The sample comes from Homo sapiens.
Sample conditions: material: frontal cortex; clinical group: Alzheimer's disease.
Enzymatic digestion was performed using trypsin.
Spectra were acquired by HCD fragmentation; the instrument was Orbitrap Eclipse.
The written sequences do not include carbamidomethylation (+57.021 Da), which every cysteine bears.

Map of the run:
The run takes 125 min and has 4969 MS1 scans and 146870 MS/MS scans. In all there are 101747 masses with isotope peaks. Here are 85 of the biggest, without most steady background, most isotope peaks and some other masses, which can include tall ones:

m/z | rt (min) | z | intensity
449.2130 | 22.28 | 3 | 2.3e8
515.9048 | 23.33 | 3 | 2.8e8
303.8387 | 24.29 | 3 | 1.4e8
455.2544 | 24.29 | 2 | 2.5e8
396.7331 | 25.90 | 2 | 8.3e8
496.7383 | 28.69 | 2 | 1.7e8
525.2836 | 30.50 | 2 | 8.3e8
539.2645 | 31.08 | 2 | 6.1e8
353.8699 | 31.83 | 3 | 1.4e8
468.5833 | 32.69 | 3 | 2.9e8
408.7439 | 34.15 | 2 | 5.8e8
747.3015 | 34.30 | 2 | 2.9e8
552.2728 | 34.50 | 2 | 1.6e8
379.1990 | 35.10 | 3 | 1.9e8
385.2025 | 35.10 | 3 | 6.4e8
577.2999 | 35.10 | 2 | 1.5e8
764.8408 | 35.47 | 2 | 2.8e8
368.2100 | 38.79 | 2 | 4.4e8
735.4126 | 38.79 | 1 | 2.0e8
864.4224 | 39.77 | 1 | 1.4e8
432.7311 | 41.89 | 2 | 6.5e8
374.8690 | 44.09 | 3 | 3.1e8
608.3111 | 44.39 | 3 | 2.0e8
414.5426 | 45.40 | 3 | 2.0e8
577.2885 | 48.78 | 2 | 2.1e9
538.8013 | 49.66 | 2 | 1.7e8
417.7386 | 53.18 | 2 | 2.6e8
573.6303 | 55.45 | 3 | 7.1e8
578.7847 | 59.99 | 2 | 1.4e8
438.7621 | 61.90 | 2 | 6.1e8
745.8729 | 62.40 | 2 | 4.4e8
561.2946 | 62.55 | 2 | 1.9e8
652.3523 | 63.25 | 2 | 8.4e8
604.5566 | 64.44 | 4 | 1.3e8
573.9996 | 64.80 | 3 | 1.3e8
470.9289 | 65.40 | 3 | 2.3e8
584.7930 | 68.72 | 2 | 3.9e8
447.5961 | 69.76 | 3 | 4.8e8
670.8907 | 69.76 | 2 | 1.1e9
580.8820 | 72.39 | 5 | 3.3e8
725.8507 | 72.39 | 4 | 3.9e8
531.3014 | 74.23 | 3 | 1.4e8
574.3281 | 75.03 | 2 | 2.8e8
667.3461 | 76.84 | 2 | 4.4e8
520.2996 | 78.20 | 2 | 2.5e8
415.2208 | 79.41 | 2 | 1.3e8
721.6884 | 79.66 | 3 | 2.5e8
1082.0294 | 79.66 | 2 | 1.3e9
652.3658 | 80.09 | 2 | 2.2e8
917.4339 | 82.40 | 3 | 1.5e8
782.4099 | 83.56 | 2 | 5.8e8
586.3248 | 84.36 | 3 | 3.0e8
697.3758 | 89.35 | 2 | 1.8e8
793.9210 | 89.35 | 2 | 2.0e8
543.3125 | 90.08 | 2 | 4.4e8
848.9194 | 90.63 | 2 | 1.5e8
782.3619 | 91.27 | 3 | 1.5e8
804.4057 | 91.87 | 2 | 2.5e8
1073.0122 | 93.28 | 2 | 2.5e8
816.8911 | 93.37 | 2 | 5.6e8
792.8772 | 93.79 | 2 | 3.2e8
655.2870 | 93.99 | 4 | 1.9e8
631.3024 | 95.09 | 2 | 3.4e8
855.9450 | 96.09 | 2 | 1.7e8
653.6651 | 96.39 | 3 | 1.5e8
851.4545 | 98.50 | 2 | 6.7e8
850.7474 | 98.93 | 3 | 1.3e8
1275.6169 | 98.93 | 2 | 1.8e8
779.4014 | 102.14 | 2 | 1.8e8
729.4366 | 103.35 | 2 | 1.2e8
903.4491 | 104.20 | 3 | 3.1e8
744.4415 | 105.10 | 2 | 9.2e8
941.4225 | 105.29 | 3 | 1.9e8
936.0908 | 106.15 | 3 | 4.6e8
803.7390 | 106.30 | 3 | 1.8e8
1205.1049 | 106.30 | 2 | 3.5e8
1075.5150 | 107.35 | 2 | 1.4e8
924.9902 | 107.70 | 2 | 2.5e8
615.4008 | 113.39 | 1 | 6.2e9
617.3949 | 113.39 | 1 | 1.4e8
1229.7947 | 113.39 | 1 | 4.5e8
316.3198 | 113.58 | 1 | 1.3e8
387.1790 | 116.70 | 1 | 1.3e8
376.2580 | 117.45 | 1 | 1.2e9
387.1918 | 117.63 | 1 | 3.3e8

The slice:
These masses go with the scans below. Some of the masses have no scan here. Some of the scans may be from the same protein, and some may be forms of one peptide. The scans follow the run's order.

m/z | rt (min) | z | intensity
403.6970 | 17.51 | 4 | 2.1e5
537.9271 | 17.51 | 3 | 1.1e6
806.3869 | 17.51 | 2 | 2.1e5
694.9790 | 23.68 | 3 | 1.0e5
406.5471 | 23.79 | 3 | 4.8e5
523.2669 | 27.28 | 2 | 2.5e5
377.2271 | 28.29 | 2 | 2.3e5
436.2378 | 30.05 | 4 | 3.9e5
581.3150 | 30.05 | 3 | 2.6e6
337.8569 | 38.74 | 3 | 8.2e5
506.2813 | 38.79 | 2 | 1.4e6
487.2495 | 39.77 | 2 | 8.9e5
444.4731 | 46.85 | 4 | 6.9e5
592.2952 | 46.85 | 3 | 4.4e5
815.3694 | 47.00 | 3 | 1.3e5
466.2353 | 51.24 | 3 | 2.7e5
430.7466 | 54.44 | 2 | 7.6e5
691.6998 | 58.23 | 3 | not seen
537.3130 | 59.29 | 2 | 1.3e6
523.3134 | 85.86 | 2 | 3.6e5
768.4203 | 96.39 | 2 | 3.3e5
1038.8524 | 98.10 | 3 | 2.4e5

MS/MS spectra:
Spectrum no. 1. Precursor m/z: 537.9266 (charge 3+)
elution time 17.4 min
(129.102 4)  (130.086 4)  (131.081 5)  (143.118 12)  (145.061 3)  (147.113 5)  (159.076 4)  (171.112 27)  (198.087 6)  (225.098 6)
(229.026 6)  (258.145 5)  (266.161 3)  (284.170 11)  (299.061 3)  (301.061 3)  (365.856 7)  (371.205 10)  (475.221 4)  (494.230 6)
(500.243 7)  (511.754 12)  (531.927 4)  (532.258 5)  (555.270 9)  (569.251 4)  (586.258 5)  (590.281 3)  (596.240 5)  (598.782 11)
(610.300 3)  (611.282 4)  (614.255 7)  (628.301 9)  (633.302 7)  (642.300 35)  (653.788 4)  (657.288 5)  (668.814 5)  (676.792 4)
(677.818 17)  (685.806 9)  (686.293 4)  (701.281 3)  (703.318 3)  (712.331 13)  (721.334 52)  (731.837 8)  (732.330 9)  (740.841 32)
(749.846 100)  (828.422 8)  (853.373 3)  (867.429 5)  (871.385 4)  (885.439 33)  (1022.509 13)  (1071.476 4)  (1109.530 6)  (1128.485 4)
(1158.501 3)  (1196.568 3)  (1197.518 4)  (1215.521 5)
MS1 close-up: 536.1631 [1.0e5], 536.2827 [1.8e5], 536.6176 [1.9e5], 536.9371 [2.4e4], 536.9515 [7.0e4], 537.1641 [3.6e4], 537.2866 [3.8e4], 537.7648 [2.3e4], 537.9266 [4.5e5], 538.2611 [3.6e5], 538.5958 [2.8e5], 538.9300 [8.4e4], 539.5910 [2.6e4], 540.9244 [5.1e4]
Identified fragments:
y1: 147.113
y2: 284.170
y3: 371.205
y4: 500.243
y5: 628.301
y7: 828.422
y8: 885.439
y9: 1022.509
y9^2+: 511.754
y10: 1109.530
y10^2+: 555.270
y11: 1196.568
y11^2+: 598.782
y12^2+: 642.300
y13^2+: 677.818
y14^2+: 721.334
y15^2+: 749.846
b2: 171.112
b3: 258.145
b7: 590.281
b10: 871.385
y1-18: 129.102
y1-17: 130.086
y2-18: 266.161
y5-18: 610.300
y5-17: 611.282
y8-18: 867.429
y12-18^2+: 633.302
y13-18^2+: 668.814
y14-18^2+: 712.331
y15-18^2+: 740.841
b10-18: 853.373
a2: 143.118
precursor-18^3+: 531.927
precursor-17^3+: 532.258
int(SA-28): 131.081
int(GS): 145.061
int(SA): 159.076
int(SH): 225.098
ID: LGSASSSHGSIQESHK, 0.99

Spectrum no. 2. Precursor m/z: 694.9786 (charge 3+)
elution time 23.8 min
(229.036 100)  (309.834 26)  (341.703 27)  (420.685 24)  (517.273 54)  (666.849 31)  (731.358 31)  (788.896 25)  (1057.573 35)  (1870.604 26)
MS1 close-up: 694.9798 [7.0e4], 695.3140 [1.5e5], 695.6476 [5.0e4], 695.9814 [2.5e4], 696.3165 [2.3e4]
Identified fragments:
y5: 517.273
y10: 1057.573
y13^2+: 666.849
y14^2+: 731.358
ID: EM[+15.9949]SGSNETSSPVSEKPSASR, 0.60

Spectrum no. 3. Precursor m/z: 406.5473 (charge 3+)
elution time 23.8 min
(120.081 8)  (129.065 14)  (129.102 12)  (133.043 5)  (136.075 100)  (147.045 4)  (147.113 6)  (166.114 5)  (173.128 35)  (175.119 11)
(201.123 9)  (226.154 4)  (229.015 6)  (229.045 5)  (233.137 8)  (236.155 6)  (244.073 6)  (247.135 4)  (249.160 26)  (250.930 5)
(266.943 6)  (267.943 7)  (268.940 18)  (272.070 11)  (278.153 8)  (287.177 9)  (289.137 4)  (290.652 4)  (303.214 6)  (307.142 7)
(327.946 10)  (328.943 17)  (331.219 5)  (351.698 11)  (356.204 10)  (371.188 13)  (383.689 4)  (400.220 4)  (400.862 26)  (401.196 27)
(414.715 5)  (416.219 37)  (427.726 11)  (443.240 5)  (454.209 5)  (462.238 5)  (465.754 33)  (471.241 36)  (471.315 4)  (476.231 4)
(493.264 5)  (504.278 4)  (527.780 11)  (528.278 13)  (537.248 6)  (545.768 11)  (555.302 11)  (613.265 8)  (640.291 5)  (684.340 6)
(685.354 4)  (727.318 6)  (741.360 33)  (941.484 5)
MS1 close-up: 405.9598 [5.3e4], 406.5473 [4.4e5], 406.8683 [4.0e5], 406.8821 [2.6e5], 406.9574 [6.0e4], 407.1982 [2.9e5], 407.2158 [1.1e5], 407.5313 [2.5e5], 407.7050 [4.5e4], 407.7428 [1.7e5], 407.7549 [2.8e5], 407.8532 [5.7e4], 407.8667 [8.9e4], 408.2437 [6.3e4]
Identified fragments:
y1: 147.113
y2: 303.214
y4: 555.302
y4^2+: 278.153
y5: 684.340
y6: 741.360
y6^2+: 371.188
y7^2+: 427.726
y8: 941.484
y8^2+: 471.241
y9^2+: 527.780
y1-18: 129.102
y8-18^2+: 462.238
a2: 249.160
imm Y: 136.075
y9^2+ isotope: 528.278
ID: YLSLGEHDRK, 0.99
Probably co-isolated: RAQHSWFCK/3 at m/z 407.20, with y2 307.142, b3 356.204, y3 454.209, b4 493.264, y4 640.291, y5 727.318

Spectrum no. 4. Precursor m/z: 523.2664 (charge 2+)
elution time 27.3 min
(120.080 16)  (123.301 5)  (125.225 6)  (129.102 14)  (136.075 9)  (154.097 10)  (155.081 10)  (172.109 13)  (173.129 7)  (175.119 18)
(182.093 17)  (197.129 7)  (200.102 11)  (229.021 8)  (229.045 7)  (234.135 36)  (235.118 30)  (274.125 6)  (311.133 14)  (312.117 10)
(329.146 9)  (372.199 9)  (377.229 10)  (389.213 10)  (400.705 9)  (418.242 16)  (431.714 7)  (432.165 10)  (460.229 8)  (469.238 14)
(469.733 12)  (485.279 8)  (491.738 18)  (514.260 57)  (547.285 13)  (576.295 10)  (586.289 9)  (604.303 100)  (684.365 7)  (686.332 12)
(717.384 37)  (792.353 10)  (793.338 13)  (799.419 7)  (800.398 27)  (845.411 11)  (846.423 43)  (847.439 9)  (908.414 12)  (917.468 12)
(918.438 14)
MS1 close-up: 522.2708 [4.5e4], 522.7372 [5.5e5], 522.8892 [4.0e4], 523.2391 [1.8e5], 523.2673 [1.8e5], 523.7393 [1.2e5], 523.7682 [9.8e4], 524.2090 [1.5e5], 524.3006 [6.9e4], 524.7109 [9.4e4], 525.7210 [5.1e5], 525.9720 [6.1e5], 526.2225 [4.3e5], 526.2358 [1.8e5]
Identified fragments:
y1: 175.119
y4: 418.242
y5: 547.285
y6: 604.303
y7: 717.384
y8: 846.423
y9: 917.468
b2: 200.102
b3: 329.146
y6-18: 586.289
b2-18: 182.093
b3-18: 311.133
b3-17: 312.117
a2: 172.109
precursor-18^2+: 514.260
ID: QAEIGEGSVR, 0.99

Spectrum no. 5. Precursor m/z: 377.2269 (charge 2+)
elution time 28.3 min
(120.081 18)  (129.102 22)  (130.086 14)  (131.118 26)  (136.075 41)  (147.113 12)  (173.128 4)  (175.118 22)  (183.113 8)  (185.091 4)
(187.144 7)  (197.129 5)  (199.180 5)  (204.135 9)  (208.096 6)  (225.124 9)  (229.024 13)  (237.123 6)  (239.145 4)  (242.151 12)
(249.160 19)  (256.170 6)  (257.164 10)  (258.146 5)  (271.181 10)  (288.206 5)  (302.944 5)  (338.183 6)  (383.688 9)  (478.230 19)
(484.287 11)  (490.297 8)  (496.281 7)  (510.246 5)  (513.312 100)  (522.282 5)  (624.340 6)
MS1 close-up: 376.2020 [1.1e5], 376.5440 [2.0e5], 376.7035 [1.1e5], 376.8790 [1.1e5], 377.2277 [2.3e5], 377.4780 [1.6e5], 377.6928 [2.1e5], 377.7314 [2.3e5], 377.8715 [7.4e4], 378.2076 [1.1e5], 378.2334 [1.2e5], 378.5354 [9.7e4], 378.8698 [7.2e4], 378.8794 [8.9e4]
Identified fragments: -
ID: no peptide assigned

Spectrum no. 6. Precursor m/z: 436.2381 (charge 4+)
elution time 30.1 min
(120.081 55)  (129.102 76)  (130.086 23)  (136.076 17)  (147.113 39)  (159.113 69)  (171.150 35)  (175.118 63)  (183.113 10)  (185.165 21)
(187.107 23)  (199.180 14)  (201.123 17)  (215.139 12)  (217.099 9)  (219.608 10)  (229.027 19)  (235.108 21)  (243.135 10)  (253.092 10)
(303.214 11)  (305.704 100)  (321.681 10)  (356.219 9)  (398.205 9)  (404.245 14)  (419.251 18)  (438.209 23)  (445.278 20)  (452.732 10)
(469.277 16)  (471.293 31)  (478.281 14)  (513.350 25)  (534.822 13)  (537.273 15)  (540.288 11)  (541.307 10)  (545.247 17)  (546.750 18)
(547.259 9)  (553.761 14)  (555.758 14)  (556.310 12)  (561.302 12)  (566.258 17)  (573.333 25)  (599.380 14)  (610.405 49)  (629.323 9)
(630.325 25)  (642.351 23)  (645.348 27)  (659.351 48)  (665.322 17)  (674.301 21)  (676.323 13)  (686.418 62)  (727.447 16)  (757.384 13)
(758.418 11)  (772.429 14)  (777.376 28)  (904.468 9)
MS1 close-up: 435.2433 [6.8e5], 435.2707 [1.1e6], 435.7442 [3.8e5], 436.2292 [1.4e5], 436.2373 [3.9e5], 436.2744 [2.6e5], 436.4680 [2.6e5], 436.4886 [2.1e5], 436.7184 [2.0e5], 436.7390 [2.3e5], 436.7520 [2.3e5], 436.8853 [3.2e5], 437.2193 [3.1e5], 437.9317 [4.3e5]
Identified fragments:
y1: 147.113
y4: 471.293
y5: 599.380
y6: 727.447
y8^2+: 478.281
y9^2+: 534.822
b5: 545.247
b6: 674.301
y1-18: 129.102
y1-17: 130.086
y8-18^2+: 469.277
b2-17: 183.113
b4-18: 398.205
ID: KAESEELEVQKPQVK, 0.99

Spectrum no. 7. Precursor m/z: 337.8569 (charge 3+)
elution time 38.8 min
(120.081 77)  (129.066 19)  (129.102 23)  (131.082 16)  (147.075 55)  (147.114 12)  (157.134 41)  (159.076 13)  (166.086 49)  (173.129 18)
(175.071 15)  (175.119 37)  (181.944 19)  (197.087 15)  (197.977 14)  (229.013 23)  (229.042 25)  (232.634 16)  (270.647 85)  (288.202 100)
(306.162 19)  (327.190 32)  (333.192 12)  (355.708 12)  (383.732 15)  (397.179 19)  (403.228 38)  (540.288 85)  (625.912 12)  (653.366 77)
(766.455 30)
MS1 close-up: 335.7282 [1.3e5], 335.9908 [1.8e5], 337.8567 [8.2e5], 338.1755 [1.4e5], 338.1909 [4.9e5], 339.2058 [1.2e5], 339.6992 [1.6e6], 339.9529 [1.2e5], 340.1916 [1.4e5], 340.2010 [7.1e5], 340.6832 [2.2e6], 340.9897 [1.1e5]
Identified fragments:
y1: 175.119
y2: 288.202
y3: 403.228
y4: 540.288
y4^2+: 270.647
y5: 653.366
y5^2+: 327.190
y6: 766.455
y6^2+: 383.732
b2: 175.071
a2: 147.075
int(SA-28): 131.082
int(SA): 159.076
ID: SSALLHDLR, 0.99

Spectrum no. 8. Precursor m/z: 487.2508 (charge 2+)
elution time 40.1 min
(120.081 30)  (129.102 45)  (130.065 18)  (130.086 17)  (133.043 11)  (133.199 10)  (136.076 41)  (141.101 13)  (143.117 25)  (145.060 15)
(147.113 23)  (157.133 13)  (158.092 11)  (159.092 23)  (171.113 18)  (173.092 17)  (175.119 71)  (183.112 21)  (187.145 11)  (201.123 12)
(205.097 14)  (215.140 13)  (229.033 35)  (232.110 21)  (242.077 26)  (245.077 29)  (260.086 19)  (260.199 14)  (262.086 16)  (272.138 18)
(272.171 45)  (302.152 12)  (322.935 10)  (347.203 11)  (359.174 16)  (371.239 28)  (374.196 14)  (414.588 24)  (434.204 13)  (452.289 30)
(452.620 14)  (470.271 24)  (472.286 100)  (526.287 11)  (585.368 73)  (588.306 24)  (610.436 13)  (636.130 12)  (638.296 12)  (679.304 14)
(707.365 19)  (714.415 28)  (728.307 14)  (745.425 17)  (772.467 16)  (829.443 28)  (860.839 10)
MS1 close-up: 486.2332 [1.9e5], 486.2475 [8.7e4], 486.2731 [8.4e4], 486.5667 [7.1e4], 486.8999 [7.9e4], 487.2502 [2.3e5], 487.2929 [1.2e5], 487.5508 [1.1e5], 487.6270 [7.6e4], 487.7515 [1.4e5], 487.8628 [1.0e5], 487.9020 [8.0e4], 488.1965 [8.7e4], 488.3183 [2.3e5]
Identified fragments:
y1: 175.119
y2: 272.171
y3: 371.239
y4: 472.286
y5: 585.368
y6: 714.415
y7: 829.443
b2: 145.060
b3: 260.086
y1-17: 158.092
b3-18: 242.077
ID: GSDELTVPR, 0.99

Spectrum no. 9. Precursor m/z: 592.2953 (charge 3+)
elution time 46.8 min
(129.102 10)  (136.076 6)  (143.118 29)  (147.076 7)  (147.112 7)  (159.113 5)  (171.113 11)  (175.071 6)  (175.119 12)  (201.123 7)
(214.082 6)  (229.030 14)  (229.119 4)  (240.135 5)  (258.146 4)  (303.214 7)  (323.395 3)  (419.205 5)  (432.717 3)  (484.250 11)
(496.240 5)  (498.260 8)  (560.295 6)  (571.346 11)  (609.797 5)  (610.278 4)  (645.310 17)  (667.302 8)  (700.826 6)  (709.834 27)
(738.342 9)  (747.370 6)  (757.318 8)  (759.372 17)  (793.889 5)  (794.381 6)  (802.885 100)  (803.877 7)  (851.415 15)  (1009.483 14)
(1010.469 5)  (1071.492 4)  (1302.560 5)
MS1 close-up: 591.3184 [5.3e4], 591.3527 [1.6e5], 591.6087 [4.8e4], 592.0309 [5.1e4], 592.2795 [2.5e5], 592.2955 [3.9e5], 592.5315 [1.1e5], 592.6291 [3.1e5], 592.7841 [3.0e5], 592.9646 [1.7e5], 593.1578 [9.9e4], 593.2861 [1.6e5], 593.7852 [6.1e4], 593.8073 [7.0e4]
Identified fragments:
y1: 175.119
y2: 303.214
y5: 747.370
y9^2+: 609.797
y10^2+: 645.310
y11^2+: 709.834
y12^2+: 759.372
y13^2+: 802.885
b2: 171.113
b3: 258.146
y11-18^2+: 700.826
y13-18^2+: 793.889
y13-17^2+: 794.381
b3-18: 240.135
a2: 143.118
int(VE-28): 201.123
int(VE): 229.119
ID: AVSVEAAERDWEEKR, 0.99

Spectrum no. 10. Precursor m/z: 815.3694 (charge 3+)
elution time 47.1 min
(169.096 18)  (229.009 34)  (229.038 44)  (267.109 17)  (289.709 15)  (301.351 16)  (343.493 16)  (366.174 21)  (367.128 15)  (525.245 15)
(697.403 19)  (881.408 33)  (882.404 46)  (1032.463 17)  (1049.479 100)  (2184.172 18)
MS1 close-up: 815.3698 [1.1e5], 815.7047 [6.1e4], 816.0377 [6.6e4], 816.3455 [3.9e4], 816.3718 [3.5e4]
Identified fragments:
y8: 881.408
y10: 1049.479
y10^2+: 525.245
b2: 267.109
b3: 366.174
b8: 882.404
y10-17: 1032.463
int(AP): 169.096
ID: EHVPSGQFPDTEAPATSETSNSR, 0.60

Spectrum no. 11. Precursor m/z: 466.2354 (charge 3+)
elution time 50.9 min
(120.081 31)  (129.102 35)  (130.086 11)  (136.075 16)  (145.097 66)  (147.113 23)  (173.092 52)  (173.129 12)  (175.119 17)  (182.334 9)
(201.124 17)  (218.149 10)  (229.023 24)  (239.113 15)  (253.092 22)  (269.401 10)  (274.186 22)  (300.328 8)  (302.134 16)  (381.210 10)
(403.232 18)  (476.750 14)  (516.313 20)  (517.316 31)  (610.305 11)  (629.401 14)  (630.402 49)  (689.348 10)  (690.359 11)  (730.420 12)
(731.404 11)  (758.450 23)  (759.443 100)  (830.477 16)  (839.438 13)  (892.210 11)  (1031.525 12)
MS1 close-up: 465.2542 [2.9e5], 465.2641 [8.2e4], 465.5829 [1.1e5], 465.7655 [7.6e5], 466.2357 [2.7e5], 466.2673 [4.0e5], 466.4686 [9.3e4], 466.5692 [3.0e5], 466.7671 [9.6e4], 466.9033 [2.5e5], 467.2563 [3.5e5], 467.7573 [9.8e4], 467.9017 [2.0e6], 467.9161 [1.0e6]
Identified fragments: -
ID: not identified

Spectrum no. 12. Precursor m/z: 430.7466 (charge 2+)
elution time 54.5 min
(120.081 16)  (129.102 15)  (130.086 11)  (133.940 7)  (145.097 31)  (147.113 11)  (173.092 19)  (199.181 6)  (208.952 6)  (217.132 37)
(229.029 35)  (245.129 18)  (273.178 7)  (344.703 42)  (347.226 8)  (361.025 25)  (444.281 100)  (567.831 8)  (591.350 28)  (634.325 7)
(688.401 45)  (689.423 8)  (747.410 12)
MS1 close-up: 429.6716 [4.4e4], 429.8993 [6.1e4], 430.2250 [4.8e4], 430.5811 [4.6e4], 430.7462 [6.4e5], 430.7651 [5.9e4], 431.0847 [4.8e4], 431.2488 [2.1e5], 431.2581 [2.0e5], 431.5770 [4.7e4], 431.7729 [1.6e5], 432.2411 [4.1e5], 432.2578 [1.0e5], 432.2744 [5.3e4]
Identified fragments:
y1: 147.113
y3: 347.226
y4: 444.281
y5: 591.350
y6: 688.401
y6^2+: 344.703
b2: 173.092
y1-18: 129.102
y1-17: 130.086
a2: 145.097
int(PF-28): 217.132
int(PF): 245.129
imm F: 120.081
ID: ATPFPSLK, 0.99

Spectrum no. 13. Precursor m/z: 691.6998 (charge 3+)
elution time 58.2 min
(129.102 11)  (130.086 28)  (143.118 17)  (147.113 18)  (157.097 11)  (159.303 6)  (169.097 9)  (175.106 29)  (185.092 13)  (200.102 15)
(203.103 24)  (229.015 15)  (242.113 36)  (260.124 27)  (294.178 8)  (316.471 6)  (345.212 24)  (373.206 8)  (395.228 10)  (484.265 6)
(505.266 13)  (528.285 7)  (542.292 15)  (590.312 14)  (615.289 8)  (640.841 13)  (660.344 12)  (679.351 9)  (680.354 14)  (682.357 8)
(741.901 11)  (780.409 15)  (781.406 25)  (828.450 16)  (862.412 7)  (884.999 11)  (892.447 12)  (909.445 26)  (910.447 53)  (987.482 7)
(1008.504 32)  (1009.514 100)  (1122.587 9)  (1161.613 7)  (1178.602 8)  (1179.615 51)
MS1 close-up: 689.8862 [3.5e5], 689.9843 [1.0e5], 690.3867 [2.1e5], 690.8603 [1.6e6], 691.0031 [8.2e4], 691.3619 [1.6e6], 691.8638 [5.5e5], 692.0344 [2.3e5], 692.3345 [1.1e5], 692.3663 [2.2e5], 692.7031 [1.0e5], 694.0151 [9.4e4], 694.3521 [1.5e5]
Identified fragments:
y1: 147.113
y2: 294.178
y6: 680.354
y10: 1178.602
b6: 781.406
b8: 1009.514
b8^2+: 505.266
b9: 1122.587
y1-18: 129.102
y1-17: 130.086
y10-17: 1161.613
y10 isotope: 1179.615
ID: NFRSYLLDLRNTSTPFK as its M+1 isotope, 0.60; alternatively NFRSYLLDLRN[+0.9840]TSTPFK, 0.25
The extra dalton could be deamidation or an isotope peak.

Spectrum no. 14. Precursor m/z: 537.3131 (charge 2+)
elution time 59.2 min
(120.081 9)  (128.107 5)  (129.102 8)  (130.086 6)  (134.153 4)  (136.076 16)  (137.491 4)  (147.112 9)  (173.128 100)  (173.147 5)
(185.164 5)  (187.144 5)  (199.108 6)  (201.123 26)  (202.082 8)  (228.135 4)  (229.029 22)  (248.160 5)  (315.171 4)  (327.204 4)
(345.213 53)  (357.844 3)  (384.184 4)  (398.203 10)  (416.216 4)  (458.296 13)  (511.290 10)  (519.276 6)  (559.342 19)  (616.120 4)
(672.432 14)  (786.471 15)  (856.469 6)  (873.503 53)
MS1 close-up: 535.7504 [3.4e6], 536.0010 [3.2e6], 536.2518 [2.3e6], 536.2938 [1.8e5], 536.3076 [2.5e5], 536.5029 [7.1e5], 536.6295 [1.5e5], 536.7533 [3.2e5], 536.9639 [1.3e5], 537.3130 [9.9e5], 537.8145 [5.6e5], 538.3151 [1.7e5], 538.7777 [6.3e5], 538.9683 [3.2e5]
Identified fragments:
y1: 147.112
y2: 248.160
y3: 345.213
y4: 458.296
y5: 559.342
y6: 672.432
y7: 786.471
y8: 873.503
b2: 201.123
y1-18: 129.102
y1-17: 130.086
y3-18: 327.204
y8-17: 856.469
b4-18: 384.184
a2: 173.128
int(PT): 199.108
int(SN): 202.082
int(NL): 228.135
int(SNLT): 416.216
ID: SLSNLTLPTK, 0.99

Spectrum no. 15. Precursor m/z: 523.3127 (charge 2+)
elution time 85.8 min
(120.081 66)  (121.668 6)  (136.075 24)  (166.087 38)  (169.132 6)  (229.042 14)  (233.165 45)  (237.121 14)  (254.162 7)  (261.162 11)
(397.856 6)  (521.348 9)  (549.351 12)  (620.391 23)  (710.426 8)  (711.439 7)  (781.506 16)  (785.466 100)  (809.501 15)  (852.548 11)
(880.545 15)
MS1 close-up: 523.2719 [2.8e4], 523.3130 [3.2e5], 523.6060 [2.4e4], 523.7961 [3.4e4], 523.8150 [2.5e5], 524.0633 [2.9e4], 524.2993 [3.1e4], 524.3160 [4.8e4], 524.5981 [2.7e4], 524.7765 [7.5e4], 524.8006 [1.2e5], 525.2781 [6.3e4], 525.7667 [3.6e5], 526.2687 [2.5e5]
Identified fragments:
y1: 166.087
y2: 237.121
y7: 785.466
b2: 261.162
b6: 710.426
b7: 809.501
b8: 880.545
a2: 233.165
a7: 781.506
a8: 852.548
int(PR): 254.162
int(PRPVV): 549.351
int(PRPVVA): 620.391
imm F: 120.081
ID: LFPRPVVAF, 0.98

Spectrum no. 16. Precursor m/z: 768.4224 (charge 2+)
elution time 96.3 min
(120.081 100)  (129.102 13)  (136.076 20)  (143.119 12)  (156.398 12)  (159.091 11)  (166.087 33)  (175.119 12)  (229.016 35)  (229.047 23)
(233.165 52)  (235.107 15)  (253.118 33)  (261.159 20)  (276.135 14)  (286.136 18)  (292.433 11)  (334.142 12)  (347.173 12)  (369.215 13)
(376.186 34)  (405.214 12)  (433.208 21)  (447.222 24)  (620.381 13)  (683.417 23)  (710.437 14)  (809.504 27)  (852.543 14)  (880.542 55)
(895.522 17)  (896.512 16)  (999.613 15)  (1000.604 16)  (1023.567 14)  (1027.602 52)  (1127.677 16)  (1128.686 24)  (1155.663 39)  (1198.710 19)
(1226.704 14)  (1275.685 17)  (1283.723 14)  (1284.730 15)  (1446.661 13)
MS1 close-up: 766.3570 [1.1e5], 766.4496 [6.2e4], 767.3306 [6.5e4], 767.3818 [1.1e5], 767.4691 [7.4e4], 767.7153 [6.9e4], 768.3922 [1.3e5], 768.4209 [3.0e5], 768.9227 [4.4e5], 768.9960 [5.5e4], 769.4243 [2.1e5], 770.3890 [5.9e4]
Relative to scan 15, the neutral mass is about 490.22 Da heavier. The peaks in common include scan 15's b2, b6, b7, b8 and y1. Moved by the same mass: scan 15's y7 to 1275.685 (y12 here).
Identified fragments:
y1: 166.087
y2: 253.118
y12: 1275.685
b2: 261.159
b6: 710.437
b7: 809.504
b8: 880.542
b9: 1027.602
b10: 1155.663
b11: 1226.704
b12: 1283.723
y2-18: 235.107
a2: 233.165
a8: 852.543
a9: 999.613
a10: 1127.677
a11: 1198.710
int(FQ): 276.135
int(AFQ): 347.173
imm F: 120.081
b12 isotope: 1284.730
ID: LFPRPVVAFQAGSF, 0.99

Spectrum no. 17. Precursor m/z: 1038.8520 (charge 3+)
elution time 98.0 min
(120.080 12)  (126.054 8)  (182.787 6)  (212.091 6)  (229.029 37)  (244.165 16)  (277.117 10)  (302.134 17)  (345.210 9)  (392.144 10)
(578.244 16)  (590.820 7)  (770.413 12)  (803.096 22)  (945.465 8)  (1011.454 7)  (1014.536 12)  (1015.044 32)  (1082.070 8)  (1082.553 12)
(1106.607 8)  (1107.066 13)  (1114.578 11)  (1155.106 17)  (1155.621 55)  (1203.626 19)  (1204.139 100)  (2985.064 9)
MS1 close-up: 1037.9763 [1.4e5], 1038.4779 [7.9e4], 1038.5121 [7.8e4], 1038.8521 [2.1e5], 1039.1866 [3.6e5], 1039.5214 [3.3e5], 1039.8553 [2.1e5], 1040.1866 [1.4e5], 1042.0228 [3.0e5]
Identified fragments:
y2: 244.165
y3: 345.210
y12: 1114.578
y20^2+: 1014.536
y23^2+: 1155.106
y24^2+: 1203.626
b3: 302.134
b5: 578.244
int(DFE): 392.144
imm F: 120.080
ID: SVDFEMPPPSPPLNLHELSGPAEGASLTPK, 0.90

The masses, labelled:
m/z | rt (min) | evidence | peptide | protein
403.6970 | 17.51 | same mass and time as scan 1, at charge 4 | LGSASSSHGSIQESHK | CAMK4
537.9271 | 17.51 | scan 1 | LGSASSSHGSIQESHK | CAMK4
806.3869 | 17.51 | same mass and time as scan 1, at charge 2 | LGSASSSHGSIQESHK | CAMK4
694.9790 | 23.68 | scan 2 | EM[+15.9949]SGSNETSSPVSEKPSASR (uncertain) | SRCIN1, if the peptide is right
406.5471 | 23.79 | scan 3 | YLSLGEHDRK | MADD
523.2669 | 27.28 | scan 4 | QAEIGEGSVR | MADD
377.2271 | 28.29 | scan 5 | not assigned | -
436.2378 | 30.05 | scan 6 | KAESEELEVQKPQVK | SRCIN1
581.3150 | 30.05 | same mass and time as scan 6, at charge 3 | KAESEELEVQKPQVK | SRCIN1
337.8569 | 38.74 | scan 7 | SSALLHDLR | MADD
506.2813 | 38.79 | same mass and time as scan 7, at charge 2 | SSALLHDLR | MADD
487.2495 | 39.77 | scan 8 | GSDELTVPR | SRCIN1
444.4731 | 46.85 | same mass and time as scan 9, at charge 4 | AVSVEAAERDWEEKR | SRCIN1
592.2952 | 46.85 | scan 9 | AVSVEAAERDWEEKR | SRCIN1
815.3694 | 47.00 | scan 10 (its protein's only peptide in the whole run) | EHVPSGQFPDTEAPATSETSNSR (uncertain) | STBD1, if the peptide is right (rests on one peptide)
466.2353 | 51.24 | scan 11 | not assigned | -
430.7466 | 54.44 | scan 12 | ATPFPSLK | MADD
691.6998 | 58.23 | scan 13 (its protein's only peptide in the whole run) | NFRSYLLDLRNTSTPFK as its M+1 isotope (uncertain) | C1orf43 (rests on one peptide)
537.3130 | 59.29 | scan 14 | SLSNLTLPTK | MADD
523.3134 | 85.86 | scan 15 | LFPRPVVAF | MADD
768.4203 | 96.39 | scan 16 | LFPRPVVAFQAGSF | MADD
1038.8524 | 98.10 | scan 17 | SVDFEMPPPSPPLNLHELSGPAEGASLTPK | SRCIN1

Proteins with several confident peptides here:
- Scans 3, 4, 7, 12, 14, 15 and 16: 7 peptides of MAP kinase-activating death domain protein (MADD, Q8WXG6). These scans cover residues 237-245, 515-528, 755-764, 862-871, 877-884 and 1352-1361 of its 1647 residues.
- Scans 6, 8, 9 and 17: 4 peptides of SRC kinase signaling inhibitor 1 (SRCIN1, Q9C0H9). These scans cover residues 857-886, 905-919, 986-994 and 1040-1054 of its 1183 residues. Scan 2 may belong here too.